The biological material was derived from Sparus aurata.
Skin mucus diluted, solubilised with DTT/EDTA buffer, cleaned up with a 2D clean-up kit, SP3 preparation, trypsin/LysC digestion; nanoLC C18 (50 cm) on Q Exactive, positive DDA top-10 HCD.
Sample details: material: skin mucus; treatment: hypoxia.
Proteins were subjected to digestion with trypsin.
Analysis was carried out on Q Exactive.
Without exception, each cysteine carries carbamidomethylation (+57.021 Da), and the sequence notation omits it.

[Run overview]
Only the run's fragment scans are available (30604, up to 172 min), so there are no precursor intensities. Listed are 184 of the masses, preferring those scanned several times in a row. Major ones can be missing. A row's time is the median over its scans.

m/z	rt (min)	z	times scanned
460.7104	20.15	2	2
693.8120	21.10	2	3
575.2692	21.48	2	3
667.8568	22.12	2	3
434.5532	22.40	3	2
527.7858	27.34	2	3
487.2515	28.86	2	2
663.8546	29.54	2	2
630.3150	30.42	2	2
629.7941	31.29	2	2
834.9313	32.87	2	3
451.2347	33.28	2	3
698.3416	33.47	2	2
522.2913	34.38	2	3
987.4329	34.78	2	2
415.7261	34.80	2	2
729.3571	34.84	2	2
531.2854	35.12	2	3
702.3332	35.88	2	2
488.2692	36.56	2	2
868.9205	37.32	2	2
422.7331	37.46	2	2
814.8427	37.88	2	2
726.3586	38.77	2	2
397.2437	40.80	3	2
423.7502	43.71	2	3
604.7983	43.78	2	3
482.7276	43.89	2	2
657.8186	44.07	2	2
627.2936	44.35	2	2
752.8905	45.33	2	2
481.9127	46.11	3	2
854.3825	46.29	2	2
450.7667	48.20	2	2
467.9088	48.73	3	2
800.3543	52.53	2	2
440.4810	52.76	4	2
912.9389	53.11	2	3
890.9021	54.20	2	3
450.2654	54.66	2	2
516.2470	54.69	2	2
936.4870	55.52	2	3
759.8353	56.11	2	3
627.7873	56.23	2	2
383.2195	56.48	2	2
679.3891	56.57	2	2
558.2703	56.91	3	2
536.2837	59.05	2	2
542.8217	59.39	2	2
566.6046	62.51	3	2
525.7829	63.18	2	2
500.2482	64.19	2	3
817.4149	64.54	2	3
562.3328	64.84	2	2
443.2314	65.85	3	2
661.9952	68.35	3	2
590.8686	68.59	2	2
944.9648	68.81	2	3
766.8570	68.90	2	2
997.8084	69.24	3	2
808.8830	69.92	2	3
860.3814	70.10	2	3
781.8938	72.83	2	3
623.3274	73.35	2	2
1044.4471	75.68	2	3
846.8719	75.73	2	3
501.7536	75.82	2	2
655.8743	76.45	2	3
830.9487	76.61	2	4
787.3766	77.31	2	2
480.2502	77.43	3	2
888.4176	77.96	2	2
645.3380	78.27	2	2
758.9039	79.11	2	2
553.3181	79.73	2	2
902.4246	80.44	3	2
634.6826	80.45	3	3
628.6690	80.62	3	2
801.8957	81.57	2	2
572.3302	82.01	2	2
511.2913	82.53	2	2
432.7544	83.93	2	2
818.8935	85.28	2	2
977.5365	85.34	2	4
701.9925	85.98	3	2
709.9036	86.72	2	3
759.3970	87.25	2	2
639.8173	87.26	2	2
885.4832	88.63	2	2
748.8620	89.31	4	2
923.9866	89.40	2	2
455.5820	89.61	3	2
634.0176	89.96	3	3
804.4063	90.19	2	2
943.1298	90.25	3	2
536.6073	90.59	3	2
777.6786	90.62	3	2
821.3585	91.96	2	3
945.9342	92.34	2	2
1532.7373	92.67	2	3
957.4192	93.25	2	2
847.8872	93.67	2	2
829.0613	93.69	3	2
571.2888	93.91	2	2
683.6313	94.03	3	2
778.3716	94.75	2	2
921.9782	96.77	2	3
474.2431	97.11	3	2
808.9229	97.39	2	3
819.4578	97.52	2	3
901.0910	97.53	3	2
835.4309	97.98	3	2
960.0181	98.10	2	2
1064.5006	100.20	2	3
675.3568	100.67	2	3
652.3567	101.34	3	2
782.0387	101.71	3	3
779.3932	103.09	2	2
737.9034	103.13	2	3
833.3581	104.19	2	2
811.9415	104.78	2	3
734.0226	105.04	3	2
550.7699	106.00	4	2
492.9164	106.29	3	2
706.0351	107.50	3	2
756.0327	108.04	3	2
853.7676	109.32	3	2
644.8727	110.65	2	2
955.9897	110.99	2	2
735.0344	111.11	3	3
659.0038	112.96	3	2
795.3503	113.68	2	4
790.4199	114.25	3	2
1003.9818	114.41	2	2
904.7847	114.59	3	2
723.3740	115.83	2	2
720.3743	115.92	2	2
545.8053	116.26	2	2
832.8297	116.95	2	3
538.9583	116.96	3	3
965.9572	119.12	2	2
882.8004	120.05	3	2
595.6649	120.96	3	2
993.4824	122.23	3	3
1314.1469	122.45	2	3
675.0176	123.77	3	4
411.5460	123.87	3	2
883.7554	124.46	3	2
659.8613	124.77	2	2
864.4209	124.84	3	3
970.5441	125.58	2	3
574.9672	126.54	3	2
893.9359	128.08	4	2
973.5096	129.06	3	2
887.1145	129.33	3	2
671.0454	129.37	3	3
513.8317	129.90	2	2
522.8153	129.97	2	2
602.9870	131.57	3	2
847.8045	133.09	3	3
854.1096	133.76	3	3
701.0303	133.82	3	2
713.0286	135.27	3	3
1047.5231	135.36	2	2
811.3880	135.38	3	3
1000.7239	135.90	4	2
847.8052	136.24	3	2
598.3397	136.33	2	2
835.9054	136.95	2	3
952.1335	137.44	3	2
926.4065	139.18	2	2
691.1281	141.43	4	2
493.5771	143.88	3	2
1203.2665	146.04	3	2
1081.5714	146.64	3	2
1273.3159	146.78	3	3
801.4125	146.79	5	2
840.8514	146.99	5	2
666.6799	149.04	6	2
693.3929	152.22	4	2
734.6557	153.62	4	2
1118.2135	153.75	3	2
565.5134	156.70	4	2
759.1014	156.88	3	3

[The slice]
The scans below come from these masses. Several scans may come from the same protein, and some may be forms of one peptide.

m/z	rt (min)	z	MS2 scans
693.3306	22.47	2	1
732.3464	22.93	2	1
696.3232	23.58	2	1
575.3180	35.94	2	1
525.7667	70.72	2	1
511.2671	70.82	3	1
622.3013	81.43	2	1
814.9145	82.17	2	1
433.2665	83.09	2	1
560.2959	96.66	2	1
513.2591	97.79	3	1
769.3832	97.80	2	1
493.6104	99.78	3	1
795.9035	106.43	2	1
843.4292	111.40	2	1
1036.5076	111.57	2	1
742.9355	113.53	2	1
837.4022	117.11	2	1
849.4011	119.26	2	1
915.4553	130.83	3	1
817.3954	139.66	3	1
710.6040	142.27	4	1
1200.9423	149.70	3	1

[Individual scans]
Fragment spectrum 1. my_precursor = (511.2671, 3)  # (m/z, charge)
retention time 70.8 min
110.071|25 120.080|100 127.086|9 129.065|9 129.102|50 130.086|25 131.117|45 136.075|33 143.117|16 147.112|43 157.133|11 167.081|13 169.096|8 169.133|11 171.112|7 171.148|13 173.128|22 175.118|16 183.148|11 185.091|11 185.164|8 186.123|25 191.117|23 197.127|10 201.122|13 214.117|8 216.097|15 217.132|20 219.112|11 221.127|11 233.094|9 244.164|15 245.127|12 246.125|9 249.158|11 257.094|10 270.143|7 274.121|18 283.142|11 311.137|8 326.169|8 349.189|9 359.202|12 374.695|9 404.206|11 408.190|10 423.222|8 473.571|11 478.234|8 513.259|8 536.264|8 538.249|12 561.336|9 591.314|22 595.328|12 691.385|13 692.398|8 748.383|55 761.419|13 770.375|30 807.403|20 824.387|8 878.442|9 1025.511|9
Ion assignments: 110.071 imm H | 120.080 imm F | 129.102 y1-18 | 130.086 y1-17 | 136.075 imm Y | 147.112 y1 | 183.148 a2 | 201.122 y2-17 | 216.097 int. SGA | 408.190 int. PFY | 473.571 y13^3+ | 536.264 y6 | 770.375 y8
Rank 1: IPFYLQPHSSSGAK 0.60; FASTVFAPDHVPSR picked at isotope +1 0.20; anything else 0.20
From: WD repeat-containing protein 48 (WDR48, A0A671Y8L3), if the peptide is right

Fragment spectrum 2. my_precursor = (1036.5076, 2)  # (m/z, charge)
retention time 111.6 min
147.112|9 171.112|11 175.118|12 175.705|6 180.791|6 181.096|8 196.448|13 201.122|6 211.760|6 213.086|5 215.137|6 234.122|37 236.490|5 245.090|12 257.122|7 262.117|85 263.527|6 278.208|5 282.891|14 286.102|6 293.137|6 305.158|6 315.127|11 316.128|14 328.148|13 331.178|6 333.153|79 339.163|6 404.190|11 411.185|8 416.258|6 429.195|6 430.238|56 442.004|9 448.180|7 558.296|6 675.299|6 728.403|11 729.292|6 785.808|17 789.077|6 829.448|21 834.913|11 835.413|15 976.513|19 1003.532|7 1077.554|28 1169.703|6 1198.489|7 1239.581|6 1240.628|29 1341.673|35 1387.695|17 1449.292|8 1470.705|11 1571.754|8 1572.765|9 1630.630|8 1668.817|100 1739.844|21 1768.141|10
Ion assignments: 171.112 int. GL | 175.118 y1 | 234.122 a2 | 245.090 b2-17 | 262.117 b2 | 305.158 a3 | 316.128 b3-17 | 328.148 int. PTE | 333.153 b3 | 404.190 b4 | 429.195 int. PTET | 430.238 y4 | 558.296 y5 | 728.403 y7 | 829.448 y8 | 834.913 y15^2+ | 835.413 y15^2+ iso1 | 976.513 y9 | 1077.554 y10 | 1240.628 y11 | 1341.673 y12 | 1470.705 y13 | 1571.754 y14 | 1572.765 y14 iso1 | 1668.817 y15
Rank 1: NFAAPTETYTFTGLQPGTR 0.99
From: Fibronectin (FN1, A0A671XRQ1)

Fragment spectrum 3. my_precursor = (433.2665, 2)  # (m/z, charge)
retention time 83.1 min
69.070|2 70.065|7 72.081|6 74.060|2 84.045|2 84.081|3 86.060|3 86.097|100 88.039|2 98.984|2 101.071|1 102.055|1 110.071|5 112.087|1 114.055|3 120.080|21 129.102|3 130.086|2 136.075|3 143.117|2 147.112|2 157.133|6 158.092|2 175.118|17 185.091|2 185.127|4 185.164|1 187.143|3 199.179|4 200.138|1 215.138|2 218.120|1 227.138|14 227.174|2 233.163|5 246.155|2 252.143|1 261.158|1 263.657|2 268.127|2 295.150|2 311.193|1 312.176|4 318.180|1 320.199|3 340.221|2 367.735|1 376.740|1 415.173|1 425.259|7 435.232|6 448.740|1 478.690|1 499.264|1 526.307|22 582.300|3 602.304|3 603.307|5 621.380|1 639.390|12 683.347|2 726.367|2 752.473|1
Ion assignments: 74.060 imm T | 86.060 a1 | 86.097 imm L/I | 110.071 imm H | 112.087 imm R-17 | 114.055 b1 | 158.092 y1-17 | 175.118 y1 | 187.143 int. LT-28 | 199.179 int. LL-28 | 215.138 int. LT | 227.138 b2 | 227.174 int. LL | 263.657 y4^2+ | 295.150 y2-17 | 311.193 y5-18^2+ | 312.176 y2 | 320.199 y5^2+ | 340.221 b3 | 367.735 y6-18^2+ | 376.740 y6^2+ | 425.259 y3 | 526.307 y4 | 621.380 y5-18 | 639.390 y5 | 752.473 y6
Rank 1: (+42.01)-ALLTLHR 0.99
From: protein-serine/threonine phosphatase (SSH3, A0A671WYH6)

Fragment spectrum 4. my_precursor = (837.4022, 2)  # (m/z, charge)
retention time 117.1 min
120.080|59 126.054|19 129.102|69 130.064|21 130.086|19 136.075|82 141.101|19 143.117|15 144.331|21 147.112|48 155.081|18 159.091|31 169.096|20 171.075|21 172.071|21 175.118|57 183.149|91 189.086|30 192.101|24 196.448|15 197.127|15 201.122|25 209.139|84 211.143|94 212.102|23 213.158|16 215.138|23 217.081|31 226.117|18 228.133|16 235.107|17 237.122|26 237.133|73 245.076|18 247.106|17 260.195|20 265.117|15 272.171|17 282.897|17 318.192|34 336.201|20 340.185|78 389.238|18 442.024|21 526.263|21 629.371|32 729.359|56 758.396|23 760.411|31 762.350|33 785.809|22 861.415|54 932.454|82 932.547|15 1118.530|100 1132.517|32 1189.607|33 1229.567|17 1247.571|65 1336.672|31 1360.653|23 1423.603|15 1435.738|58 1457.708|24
Ion assignments: 129.102 y1-18 | 130.086 y1-17 | 147.112 y1 | 159.091 imm W | 189.086 a2 | 217.081 b2 | 260.195 y2 | 340.185 int. EPL | 389.238 y3 | 526.263 int. PLEW | 729.359 y12^2+ | 762.350 y6 | 861.415 y7 | 932.454 y8 | 1118.530 y9 | 1229.567 y10-18 | 1247.571 y10 | 1360.653 y11 | 1457.708 y12
Rank 1: SEPLEWAVDEEELK 0.99
From: PH and SEC7 domain-containing protein 3-like (LOC115592823, A0A671YNU8)

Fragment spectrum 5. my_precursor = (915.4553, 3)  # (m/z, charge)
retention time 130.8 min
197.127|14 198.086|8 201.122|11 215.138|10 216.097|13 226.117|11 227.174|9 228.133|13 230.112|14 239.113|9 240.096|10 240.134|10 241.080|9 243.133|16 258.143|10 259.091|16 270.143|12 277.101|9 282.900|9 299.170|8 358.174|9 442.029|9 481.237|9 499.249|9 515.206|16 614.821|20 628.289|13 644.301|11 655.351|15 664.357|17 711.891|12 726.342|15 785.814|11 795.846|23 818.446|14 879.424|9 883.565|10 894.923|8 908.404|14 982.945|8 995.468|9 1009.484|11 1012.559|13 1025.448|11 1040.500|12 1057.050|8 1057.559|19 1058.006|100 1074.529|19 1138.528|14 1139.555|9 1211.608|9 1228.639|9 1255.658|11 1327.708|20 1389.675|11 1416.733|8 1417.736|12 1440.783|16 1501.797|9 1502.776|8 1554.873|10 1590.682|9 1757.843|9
Ion assignments: 197.127 b2-18 | 215.138 b2 | 358.174 int. PPY | 499.249 b5-18 | 726.342 y5 | 879.424 y16^2+ | 1009.484 y18^2+ | 1058.006 y19^2+ | 1757.843 y16
Rank 1: ITQSSLPPYPSGSPIHALGDWETYK 0.90
From: Rho GTPase activating protein 12a (LOC115573374, A0A671X3X5)

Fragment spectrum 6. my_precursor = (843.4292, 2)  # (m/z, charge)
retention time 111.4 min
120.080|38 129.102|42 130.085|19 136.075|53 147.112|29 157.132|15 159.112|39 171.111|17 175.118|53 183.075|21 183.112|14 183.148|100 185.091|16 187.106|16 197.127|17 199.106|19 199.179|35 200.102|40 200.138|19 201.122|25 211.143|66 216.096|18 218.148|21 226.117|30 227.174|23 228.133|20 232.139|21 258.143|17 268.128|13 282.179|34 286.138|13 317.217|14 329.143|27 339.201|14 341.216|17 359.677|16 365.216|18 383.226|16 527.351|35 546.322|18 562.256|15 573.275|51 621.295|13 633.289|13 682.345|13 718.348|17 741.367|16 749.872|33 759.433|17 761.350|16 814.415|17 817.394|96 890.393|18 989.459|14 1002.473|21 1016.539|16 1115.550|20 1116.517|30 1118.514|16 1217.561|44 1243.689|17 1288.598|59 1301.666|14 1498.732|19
Ion assignments: nothing assigned
Rank 1: no peptide assigned

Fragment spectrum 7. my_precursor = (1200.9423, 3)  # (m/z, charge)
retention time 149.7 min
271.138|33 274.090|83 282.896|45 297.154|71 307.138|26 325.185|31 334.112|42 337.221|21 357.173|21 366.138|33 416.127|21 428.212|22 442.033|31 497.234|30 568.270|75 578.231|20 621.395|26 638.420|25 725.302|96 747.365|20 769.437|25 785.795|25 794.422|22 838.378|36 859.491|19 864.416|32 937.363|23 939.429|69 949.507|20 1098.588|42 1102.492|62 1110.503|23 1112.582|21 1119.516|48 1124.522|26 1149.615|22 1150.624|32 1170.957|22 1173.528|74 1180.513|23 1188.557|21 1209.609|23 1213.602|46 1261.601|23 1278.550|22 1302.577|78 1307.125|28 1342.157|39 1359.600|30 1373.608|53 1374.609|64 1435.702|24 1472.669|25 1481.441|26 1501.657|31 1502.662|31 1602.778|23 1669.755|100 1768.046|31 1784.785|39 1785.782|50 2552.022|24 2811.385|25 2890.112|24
Ion assignments: 271.138 int. AQA | 297.154 int. PAQ | 325.185 int. PNI | 337.221 b3-18 | 357.173 int. LNE | 428.212 int. GIQE | 497.234 int. PAQAE | 568.270 int. PNIQD | 578.231 y4 | 621.395 b6-17 | 638.420 b6 | 725.302 y5 | 838.378 y6 | 939.429 y7 | 1102.492 y8 | 1110.503 y19-17^2+ | 1173.528 y9 | 1302.577 y10 | 1373.608 y11 | 1374.609 y11 iso1 | 1501.657 y12 | 1502.662 y12 iso1 | 1669.755 y14 | 1784.785 y15 | 1785.782 y15 iso1
Rank 1: QILLGIQELLNEPNIQDPAQAEAYTIFCQDR 0.90
From: a variant or close relative of SUMO-conjugating enzyme UBC9-like (LOC115575987, A0A671WLA1)

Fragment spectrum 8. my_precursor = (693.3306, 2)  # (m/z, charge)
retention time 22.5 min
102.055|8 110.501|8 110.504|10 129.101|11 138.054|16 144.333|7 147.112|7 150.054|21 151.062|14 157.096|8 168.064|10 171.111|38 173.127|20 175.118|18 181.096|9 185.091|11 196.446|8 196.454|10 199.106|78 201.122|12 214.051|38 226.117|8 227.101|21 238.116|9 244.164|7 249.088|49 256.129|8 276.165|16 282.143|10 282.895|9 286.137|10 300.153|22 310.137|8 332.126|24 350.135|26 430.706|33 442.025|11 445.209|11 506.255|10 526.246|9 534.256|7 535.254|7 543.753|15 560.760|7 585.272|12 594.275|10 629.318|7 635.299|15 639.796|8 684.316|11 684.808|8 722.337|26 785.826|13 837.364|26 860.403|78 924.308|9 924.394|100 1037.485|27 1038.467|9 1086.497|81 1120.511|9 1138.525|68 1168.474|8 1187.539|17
Ion assignments: 102.055 imm E | 171.111 a2 | 175.118 y1 | 181.096 b2-18 | 199.106 b2 | 226.117 int. PQ | 227.101 int. PE | 276.165 y2 | 282.143 b3-18 | 300.153 b3 | 430.706 y7^2+ | 506.255 y4 | 526.246 b5 | 543.753 y9^2+ | 585.272 y10-18^2+ | 594.275 y10^2+ | 635.299 y5 | 684.316 prec-18^2+ | 684.808 prec-17^2+ | 860.403 y7 | 1086.497 y9 | 1187.539 y10
Rank 1: TPTPEPQETETR 0.99
From: Nuclear receptor-binding protein 2 (NRBP2, A0A671XZI4)
Another precursor seems to contribute: TM(+15.99)TLSDSTNTGSR/2 at m/z 693.81, with 249.088 b2 | 350.135 b3 | 534.256 y5 | 722.337 y7 | 837.364 y8 | 924.394 y9 | 1037.485 y10 | 1138.525 y11

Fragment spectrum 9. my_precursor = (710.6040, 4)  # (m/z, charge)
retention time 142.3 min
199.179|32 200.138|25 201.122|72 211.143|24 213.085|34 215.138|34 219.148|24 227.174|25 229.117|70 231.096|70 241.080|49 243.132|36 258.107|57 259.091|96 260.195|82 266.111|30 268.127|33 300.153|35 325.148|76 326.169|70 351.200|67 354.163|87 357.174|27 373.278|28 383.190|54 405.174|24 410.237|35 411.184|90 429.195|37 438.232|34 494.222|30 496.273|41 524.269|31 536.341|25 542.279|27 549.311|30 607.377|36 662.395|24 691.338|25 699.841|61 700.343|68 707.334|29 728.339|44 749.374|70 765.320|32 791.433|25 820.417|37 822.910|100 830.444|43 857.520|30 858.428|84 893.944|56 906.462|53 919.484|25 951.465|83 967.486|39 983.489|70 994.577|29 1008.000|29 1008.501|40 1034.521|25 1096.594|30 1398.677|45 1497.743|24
Ion assignments: 199.179 int. II-28 | 201.122 int. ID-28 | 211.143 int. PI | 215.138 int. EL-28 | 227.174 int. II | 229.117 int. ID | 231.096 a2 | 241.080 b2-18 | 243.132 int. EL | 258.107 int. DAA | 259.091 b2 | 260.195 y2 | 300.153 int. ELG | 326.169 int. PID | 354.163 b3-18 | 357.174 int. GIEG | 373.278 y3 | 383.190 int. GPID | 405.174 int. DAAF | 411.184 b4-18 | 429.195 b4 | 524.269 b5-18 | 536.341 y4 | 542.279 b5 | 607.377 y5 | 699.841 y11^2+ | 700.343 a7 | 728.339 b7 | 749.374 y12^2+ | 822.910 y13^2+ | 857.520 y7 | 858.428 y14^2+ | 893.944 y15^2+ | 951.465 y16^2+ | 994.577 y8 | 1008.000 y17^2+ | 1008.501 y17^2+ iso1 | 1398.677 y11 | 1497.743 y12
Rank 1: EELGIEGPIDAAFVCEDHHIAYIIK 0.99
From: Hemopexin (hpxa, A0A671W147)

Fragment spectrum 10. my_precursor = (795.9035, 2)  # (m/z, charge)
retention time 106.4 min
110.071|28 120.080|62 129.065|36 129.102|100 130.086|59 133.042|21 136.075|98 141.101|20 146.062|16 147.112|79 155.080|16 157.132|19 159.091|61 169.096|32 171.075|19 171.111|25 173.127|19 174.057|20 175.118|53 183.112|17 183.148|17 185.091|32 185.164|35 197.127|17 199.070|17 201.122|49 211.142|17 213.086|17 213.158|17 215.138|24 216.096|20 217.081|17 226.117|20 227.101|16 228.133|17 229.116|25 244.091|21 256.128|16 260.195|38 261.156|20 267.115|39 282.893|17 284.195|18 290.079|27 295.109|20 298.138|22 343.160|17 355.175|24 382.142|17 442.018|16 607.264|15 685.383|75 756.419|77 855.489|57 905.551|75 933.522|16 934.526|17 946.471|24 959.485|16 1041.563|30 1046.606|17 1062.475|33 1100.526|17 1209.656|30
Ion assignments: 129.102 y1-18 | 130.086 y1-17 | 136.075 imm Y | 147.112 y1 | 159.091 imm W | 256.128 int. SPA | 267.115 a2 | 295.109 b2 | 298.138 int. APE | 355.175 int. PAW | 382.142 b3 | 685.383 y6 | 756.419 y7 | 855.489 y8 | 1041.563 y9 | 1209.656 y11
Rank 1: MYSPAWVAPEALQK 0.98
From: Scaffold protein ILK (ILK, A0A671YLS7)

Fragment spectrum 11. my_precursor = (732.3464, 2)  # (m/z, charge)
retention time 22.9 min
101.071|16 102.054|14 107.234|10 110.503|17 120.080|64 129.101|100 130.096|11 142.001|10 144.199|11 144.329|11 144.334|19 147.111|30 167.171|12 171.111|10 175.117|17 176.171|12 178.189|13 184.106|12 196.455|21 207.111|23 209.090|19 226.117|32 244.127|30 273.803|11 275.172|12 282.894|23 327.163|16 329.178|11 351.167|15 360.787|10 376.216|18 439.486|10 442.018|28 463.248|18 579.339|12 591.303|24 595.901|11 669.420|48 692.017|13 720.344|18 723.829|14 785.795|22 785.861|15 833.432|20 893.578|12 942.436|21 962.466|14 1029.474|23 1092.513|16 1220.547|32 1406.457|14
Ion assignments: 101.071 imm Q | 102.054 imm E | 129.101 y1-18 | 147.111 y1 | 226.117 b2-18 | 244.127 b2 | 376.216 y3 | 591.303 y5 | 720.344 y6 | 723.829 prec-17^2+ | 833.432 y7 | 962.466 y8 | 1220.547 y10
Rank 1: DKEEEIESQTQK 0.99
From: Serine/threonine-protein kinase MRCK alpha (CDC42BPA, A0A671WHU1)

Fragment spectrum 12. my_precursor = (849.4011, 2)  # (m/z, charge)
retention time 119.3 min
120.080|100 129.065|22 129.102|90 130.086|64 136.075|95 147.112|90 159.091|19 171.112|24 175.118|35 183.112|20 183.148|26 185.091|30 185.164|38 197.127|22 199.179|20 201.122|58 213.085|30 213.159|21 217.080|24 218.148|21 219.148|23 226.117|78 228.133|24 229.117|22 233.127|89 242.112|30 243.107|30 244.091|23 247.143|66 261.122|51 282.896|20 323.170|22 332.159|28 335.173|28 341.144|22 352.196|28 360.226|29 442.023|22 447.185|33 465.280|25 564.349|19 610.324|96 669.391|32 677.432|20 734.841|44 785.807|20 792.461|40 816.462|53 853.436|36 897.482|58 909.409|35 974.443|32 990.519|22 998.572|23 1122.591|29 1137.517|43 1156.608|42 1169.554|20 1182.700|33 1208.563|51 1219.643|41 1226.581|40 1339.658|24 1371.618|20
Ion assignments: 129.102 y1-18 | 130.086 y1-17 | 136.075 imm Y | 147.112 y1 | 201.122 a2 | 229.117 b2 | 261.122 y2-17 | 332.159 int. PYA | 335.173 y3 | 447.185 int. PYAD | 734.841 y13^2+ | 909.409 y8 | 1137.517 y10 | 1208.563 y11 | 1371.618 y12
Rank 1: EVPYADLSNMEIGMK picked at isotope +1 0.99
From: Scaffold protein ILK (ILK, A0A671YLS7)

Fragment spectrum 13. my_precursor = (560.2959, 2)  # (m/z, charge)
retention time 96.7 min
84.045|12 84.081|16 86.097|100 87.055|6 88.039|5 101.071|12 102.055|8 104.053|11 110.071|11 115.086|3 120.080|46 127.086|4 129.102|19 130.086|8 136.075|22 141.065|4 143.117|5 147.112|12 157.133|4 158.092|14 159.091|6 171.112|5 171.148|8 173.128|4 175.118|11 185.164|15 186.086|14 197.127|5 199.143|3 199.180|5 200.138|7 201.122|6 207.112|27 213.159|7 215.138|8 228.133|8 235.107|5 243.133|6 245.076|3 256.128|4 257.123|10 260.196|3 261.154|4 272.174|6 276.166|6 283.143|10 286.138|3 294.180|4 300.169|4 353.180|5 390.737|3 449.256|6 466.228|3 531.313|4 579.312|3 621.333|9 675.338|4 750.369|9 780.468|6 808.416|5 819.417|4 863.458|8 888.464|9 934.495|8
Ion assignments: 84.045 imm E-18 | 86.097 imm L/I | 87.055 a1 | 102.055 imm E | 120.080 imm F | 158.092 a2 | 175.118 y1 | 186.086 b2 | 257.123 b3 | 353.180 b4-17 | 621.333 y5 | 750.369 y6 | 863.458 y7 | 934.495 y8
Rank 1: NAALEGLFER 0.99
From: Proteasome subunit beta (LOC115579010, A0A671XE49)

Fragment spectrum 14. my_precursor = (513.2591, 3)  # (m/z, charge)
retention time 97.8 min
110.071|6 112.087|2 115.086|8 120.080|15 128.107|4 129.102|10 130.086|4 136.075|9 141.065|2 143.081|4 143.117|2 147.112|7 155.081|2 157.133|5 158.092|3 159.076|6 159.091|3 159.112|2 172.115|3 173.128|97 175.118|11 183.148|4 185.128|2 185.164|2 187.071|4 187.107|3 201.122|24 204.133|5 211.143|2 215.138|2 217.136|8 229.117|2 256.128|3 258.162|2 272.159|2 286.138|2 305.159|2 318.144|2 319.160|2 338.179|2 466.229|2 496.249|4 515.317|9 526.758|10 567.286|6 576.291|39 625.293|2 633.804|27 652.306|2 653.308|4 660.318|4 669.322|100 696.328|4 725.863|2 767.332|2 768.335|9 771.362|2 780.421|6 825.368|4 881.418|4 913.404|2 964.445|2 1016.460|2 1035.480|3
Ion assignments: 112.087 imm R-17 | 120.080 imm F | 141.065 int. AS-18 | 157.133 int. LA-28 | 158.092 y1-17 | 159.076 int. AS | 173.128 a2 | 175.118 y1 | 185.128 int. LA | 187.071 int. AD | 201.122 b2 | 272.159 b3 | 286.138 int. ADV | 305.159 y2-17 | 496.249 y4 | 526.758 y9^2+ | 567.286 y5 | 576.291 y10^2+ | 625.293 y11-17^2+ | 633.804 y11^2+ | 660.318 y12-18^2+ | 669.322 y12^2+ | 696.328 y6 | 725.863 y13^2+ | 825.368 y7 | 964.445 y8-17 | 1035.480 y9-17
Rank 1: SLADVAREEASSFR 0.99
From: Proteasome subunit alpha type (PSMA3, A0A671YKZ2)
Another precursor seems to contribute: AAIDWFDGK/2 at m/z 511.75, with 143.081 b2 | 147.112 y1 | 204.133 y2 | 319.160 y3 | 466.229 y4 | 652.306 y5 | 767.332 y6

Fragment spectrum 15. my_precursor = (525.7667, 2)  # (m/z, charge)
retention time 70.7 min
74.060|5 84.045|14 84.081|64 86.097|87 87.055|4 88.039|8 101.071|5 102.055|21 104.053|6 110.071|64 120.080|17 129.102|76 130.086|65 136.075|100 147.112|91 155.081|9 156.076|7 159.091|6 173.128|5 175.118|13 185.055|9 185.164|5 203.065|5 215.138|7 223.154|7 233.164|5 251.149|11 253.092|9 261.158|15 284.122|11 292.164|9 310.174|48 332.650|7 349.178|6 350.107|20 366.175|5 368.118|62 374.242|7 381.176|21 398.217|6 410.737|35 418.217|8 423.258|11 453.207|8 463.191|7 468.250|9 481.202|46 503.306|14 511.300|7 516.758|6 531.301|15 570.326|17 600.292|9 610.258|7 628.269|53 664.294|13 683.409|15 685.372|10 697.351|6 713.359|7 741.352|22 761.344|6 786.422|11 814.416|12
Ion assignments: 84.081 imm K-17 | 86.097 imm L/I | 88.039 a1 | 110.071 imm H | 120.080 imm F | 129.102 y1-18 | 130.086 y1-17 | 136.075 imm Y | 147.112 y1 | 203.065 a2 | 223.154 int. HL-28 | 233.164 int. LF-28 | 251.149 int. HL | 253.092 int. DH | 261.158 int. LF | 292.164 y2-18 | 310.174 y2 | 350.107 b3-18 | 366.175 int. DHL | 368.118 b3 | 374.242 int. LFL | 398.217 int. HLF | 410.737 y6^2+ | 423.258 y3 | 453.207 a4 | 463.191 b4-18 | 468.250 y7^2+ | 481.202 b4 | 511.300 int. HLFL | 516.758 prec-18^2+ | 570.326 y4 | 610.258 b5-18 | 628.269 b5 | 683.409 y5 | 713.359 a6 | 741.352 b6
Rank 1: DDHLFLYK 0.99
From: Hemopexin (hpxa, A0A671W147)

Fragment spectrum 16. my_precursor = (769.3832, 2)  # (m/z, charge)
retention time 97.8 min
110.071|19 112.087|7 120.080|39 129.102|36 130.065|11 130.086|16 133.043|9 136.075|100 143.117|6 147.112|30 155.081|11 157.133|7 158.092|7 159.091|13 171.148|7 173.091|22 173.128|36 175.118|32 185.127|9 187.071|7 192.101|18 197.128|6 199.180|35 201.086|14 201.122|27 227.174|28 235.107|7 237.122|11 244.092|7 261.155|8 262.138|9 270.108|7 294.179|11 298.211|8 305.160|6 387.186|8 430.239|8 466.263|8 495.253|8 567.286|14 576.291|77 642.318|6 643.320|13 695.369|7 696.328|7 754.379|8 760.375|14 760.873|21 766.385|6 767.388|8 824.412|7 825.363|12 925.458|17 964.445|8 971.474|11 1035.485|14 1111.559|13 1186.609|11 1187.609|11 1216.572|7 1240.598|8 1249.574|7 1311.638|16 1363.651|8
Same neutral mass as scan 14, at another charge and at about the same time. Shared peaks include scan 14's b2, y1, y5, y6, y7 and y10^2+.
Ion assignments: 112.087 imm R-17 | 120.080 imm F | 158.092 y1-17 | 173.128 a2 | 175.118 y1 | 201.122 b2 | 305.160 y2-17 | 387.186 b4 | 567.286 y5 | 576.291 y10^2+ | 696.328 y6 | 760.375 prec-18^2+ | 760.873 prec-17^2+ | 825.363 y7 | 964.445 y8-17 | 971.474 b9 | 1035.485 y9-17 | 1216.572 b12 | 1249.574 y11-17 | 1363.651 b13
Rank 1: SLADVAREEASSFR 0.99
From: Proteasome subunit alpha type (PSMA3, A0A671YKZ2)
Another precursor seems to contribute: LLAESVTEVTSFNK/2 at m/z 769.41, with 147.112 y1 | 227.174 b2 | 261.155 y2 | 298.211 b3 | 495.253 y4 | 695.369 y6 | 824.412 y7 | 925.458 y8 | 1111.559 y10 | 1240.598 y11 | 1311.638 y12

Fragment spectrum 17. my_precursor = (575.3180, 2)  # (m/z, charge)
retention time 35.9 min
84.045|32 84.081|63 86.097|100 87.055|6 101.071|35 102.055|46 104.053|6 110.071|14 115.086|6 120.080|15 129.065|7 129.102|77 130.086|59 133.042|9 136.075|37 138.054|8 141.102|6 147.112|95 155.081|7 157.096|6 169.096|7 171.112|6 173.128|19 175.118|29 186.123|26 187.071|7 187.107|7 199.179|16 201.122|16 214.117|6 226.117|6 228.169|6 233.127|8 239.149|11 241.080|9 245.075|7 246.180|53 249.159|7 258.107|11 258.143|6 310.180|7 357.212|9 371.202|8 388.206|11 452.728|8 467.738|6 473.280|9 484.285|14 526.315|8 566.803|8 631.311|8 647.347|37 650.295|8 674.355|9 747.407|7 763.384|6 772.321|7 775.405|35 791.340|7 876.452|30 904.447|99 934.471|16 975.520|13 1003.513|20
Ion assignments: 84.045 imm E-18 | 84.081 imm K-17 | 102.055 imm E | 120.080 imm F | 175.118 y1 | 258.143 b2 | 357.212 b3 | 566.803 prec-17^2+ | 747.407 b6 | 876.452 b7 | 975.520 b8
Rank 1: KEVSRFEVR 0.50; anything else 0.50
From: a variant or close relative of Sorting nexin-2 (SNX2, A0A671UT52), if the peptide is right

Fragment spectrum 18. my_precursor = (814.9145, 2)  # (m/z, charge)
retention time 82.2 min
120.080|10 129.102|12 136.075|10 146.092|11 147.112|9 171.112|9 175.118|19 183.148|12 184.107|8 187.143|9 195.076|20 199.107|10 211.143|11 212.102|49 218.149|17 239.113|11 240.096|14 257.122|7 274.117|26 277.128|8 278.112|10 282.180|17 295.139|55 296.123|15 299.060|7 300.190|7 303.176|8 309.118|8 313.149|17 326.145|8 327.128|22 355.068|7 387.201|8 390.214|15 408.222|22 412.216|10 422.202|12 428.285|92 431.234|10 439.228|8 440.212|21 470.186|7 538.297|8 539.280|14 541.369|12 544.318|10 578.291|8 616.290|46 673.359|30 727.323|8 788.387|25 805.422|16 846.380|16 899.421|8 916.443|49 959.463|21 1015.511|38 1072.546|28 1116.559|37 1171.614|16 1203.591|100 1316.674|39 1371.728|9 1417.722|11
Ion assignments: 171.112 int. PT-28 | 175.118 y1 | 184.107 a2 | 195.076 b2-17 | 199.107 int. PT | 212.102 b2 | 257.122 int. QQ | 295.139 b3-18 | 296.123 b3-17 | 303.176 y2 | 313.149 b3 | 408.222 b4-18 | 431.234 y3 | 544.318 y4 | 673.359 y5 | 788.387 y6 | 899.421 y7-17 | 916.443 y7 | 1015.511 y8 | 1116.559 y9 | 1203.591 y10 | 1316.674 y11 | 1417.722 y12
Rank 1: NPTLSTVQDELQQR 0.99
From: protein-serine/threonine phosphatase (SSH3, A0A671WYH6)

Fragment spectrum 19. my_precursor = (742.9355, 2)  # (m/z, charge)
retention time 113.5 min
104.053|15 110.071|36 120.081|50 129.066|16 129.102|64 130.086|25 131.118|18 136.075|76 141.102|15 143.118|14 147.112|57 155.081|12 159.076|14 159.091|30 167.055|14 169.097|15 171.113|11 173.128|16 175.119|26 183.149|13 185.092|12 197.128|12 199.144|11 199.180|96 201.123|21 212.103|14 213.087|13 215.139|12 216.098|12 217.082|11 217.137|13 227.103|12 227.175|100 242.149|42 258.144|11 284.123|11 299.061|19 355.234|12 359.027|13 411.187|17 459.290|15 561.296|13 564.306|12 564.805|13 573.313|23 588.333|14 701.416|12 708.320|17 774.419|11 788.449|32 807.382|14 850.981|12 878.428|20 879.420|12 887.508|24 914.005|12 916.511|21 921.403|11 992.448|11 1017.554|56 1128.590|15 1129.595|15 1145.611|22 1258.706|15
Ion assignments: 129.102 y1-18 | 130.086 y1-17 | 147.112 y1 | 199.180 a2 | 227.175 b2 | 355.234 int. LLQ | 459.290 y4 | 564.306 y10-18^2+ | 564.805 y10-18^2+ iso1 | 573.313 y10^2+ | 588.333 y5 | 701.416 y6 | 788.449 y7 | 916.511 y8 | 1017.554 y9 | 1128.590 y10-17 | 1129.595 y10-17 iso1 | 1145.611 y10 | 1258.706 y11
Rank 1: LLLQTQSLEQALK 0.99
From: NF-kappa-B essential modulator (ikbkg, A0A671TTF8)

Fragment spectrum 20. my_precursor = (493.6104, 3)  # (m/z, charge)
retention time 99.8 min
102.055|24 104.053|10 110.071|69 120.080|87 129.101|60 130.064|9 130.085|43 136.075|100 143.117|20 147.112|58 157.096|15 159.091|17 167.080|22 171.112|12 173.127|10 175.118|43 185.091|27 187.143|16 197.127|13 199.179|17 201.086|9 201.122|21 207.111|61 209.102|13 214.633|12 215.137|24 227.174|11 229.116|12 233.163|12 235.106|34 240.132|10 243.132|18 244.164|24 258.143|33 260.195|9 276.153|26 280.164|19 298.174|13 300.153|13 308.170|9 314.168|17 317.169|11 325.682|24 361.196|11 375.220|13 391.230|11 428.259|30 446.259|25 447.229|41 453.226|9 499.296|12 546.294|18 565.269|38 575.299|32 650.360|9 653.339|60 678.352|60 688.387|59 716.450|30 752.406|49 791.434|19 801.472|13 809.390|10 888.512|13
Ion assignments: 102.055 imm E | 110.071 imm H | 129.101 y1-18 | 130.085 y1-17 | 143.117 a2 | 147.112 y1 | 171.112 b2 | 258.143 y2-18 | 276.153 y2 | 300.153 int. EAV | 308.170 b3 | 314.168 int. LEA | 375.220 y3 | 446.259 y4 | 565.269 b5 | 575.299 y5 | 650.360 a6 | 678.352 b6 | 688.387 y6 | 791.434 b7 | 801.472 y7
Rank 1: IGHQELILEAVEK 0.99
From: Connector enhancer of kinase suppressor of Ras 1 (cnksr1, A0A671VAN0)

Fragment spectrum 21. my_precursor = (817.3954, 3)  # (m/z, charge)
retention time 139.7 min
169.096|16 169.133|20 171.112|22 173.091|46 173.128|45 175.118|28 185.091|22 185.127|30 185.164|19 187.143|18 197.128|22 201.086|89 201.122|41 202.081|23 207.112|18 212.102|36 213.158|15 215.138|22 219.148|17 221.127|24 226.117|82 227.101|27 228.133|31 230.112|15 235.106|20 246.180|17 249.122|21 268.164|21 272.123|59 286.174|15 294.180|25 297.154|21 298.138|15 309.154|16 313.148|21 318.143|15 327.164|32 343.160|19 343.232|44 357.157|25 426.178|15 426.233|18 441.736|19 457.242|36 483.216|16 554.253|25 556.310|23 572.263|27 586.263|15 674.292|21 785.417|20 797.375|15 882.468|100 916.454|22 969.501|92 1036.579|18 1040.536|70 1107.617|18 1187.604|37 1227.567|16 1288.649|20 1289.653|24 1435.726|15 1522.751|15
Ion assignments: 169.096 int. AP | 173.091 a2 | 185.091 int. SP | 201.086 b2 | 207.112 int. SF-28 | 212.102 int. TQ-18 | 221.127 int. FT-28 | 226.117 int. PQ | 228.133 int. QV | 230.112 int. TQ | 235.106 int. SF | 249.122 int. FT | 272.123 b3 | 294.180 y2 | 297.154 int. APQ | 309.154 int. PTQ-18 | 327.164 int. PTQ | 343.160 b4 | 357.157 int. PQM | 426.233 int. PTQV | 441.736 y7^2+ | 457.242 y3 | 483.216 b6-18 | 554.253 b7-18 | 556.310 y4 | 572.263 b7 | 785.417 y6 | 797.375 b9 | 882.468 y7 | 969.501 y8 | 1040.536 y9 | 1187.604 y10 | 1288.649 y11 | 1289.653 y11 iso1 | 1435.726 y12 | 1522.751 y13
Rank 1: AEAATGAPQMSFTFASPTQVYFK 0.99
From: ATP synthase F(1) complex subunit delta, mitochondrial (ATP5D, A0A0F6MX51)

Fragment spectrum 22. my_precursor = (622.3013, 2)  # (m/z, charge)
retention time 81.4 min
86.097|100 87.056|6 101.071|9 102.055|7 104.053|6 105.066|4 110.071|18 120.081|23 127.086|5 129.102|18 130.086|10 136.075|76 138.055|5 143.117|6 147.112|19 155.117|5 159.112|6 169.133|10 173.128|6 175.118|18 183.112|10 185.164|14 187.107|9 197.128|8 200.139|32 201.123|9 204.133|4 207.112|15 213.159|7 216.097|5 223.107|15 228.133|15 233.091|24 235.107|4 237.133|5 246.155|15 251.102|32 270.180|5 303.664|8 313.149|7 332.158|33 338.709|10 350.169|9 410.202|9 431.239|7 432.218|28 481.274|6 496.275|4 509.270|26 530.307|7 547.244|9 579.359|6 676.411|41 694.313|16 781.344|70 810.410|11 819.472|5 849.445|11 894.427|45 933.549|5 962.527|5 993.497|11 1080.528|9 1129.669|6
Ion assignments: 86.097 imm L/I | 102.055 imm E | 120.081 imm F | 136.075 imm Y | 159.112 int. SV-28 | 173.128 int. IS-28 | 175.118 y1 | 183.112 int. IS-18 | 185.164 int. VI-28 | 187.107 int. SV | 201.123 int. IS | 207.112 int. SF-28 | 213.159 int. VI | 223.107 a2 | 233.091 b2-18 | 235.107 int. SF | 246.155 y2 | 251.102 b2 | 332.158 b3-18 | 350.169 b3 | 432.218 y4 | 547.244 y5 | 694.313 y6 | 781.344 y7 | 894.427 y8 | 993.497 y9 | 1080.528 y10
Rank 1: YSVISFDGEAR 0.99
From: Galectin (LOC115593027, A0A671VC70)

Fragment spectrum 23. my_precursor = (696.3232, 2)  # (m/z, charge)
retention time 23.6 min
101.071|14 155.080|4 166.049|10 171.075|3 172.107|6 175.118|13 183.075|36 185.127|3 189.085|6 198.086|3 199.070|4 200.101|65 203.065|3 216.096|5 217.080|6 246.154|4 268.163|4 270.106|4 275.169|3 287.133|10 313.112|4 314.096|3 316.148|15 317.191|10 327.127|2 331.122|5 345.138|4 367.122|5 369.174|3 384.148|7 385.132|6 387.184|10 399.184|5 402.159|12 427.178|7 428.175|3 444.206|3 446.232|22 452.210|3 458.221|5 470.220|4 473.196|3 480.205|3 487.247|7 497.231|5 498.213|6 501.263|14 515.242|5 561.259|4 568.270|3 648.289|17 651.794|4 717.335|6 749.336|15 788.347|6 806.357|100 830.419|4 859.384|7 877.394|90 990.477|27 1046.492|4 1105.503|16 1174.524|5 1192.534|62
Ion assignments: 101.071 imm Q | 171.075 int. TS-18 | 172.107 a2 | 175.118 y1 | 183.075 b2-17 | 185.127 int. LA | 189.085 int. TS | 198.086 int. QS-18 | 200.101 b2 | 203.065 int. SD | 216.096 int. QS | 246.154 y2 | 270.106 b3-17 | 287.133 b3 | 313.112 int. QSD-18 | 316.148 int. SDL | 317.191 y3 | 331.122 int. QSD | 384.148 b4-18 | 385.132 b4-17 | 387.184 int. SDLA | 402.159 b4 | 444.206 int. QSDL | 446.232 y4 | 487.247 a5 | 497.231 b5-18 | 498.213 b5-17 | 515.242 b5 | 561.259 y5 | 568.270 b6-18 | 648.289 y6 | 651.794 y13-18^2+ | 749.336 y7 | 788.347 y8-18 | 806.357 y8 | 859.384 y9-18 | 877.394 y9 | 990.477 y10 | 1105.503 y11 | 1174.524 y12-18 | 1192.534 y12
Rank 1: AQSDLAGTSDEAAR 0.99
From: ATP synthase F(1) complex subunit delta, mitochondrial (ATP5D, A0A0F6MX51)

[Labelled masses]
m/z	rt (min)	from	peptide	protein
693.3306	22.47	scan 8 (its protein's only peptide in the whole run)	TPTPEPQETETR	NRBP2 (rests on one peptide)
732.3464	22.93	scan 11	DKEEEIESQTQK	CDC42BPA
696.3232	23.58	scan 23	AQSDLAGTSDEAAR	ATP5D
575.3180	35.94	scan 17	KEVSRFEVR (only a guess)	a variant or close relative of SNX2, if the peptide is right
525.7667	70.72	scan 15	DDHLFLYK	hpxa
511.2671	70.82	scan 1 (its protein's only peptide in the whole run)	IPFYLQPHSSSGAK (uncertain)	WDR48, if the peptide is right (rests on one peptide)
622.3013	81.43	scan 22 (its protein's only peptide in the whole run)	YSVISFDGEAR	Galectin (A0A671VC70) (rests on one peptide)
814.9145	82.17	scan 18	NPTLSTVQDELQQR	SSH3
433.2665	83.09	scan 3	(+42.01)-ALLTLHR	SSH3
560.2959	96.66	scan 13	NAALEGLFER	Proteasome subunit beta (A0A671XE49)
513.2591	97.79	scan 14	SLADVAREEASSFR	PSMA3
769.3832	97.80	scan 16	SLADVAREEASSFR	PSMA3
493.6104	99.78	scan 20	IGHQELILEAVEK	cnksr1
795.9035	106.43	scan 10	MYSPAWVAPEALQK	ILK
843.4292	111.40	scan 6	unknown	-
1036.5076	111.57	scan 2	NFAAPTETYTFTGLQPGTR	FN1
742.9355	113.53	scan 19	LLLQTQSLEQALK	ikbkg
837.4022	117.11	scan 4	SEPLEWAVDEEELK	PH and SEC7 domain-containing protein 3-like (A0A671YNU8)
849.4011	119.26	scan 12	EVPYADLSNMEIGMK picked at isotope +1	ILK
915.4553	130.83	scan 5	ITQSSLPPYPSGSPIHALGDWETYK	Rho GTPase activating protein 12a (A0A671X3X5)
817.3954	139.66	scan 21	AEAATGAPQMSFTFASPTQVYFK	ATP5D
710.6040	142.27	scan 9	EELGIEGPIDAAFVCEDHHIAYIIK	hpxa
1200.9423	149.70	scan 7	QILLGIQELLNEPNIQDPAQAEAYTIFCQDR	a variant or close relative of SUMO-conjugating enzyme UBC9-like (A0A671WLA1)

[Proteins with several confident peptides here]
- Scans 3 and 18: 2 peptides of protein-serine/threonine phosphatase (SSH3, A0A671WYH6). These scans cover residues 2-22 of its 521 residues.
- Scans 9 and 15: 2 peptides of Hemopexin (hpxa, A0A671W147). These scans cover residues 301-308 and 325-349 of its 425 residues.
- Scans 10 and 12: 2 peptides of Scaffold protein ILK (ILK, A0A671YLS7). These scans cover residues 372-385 and 411-425 of its 474 residues.
- Scans 21 and 23: 2 peptides of ATP synthase F(1) complex subunit delta, mitochondrial (ATP5D, A0A0F6MX51). These scans cover residues 25-47 and 133-146 of its 164 residues.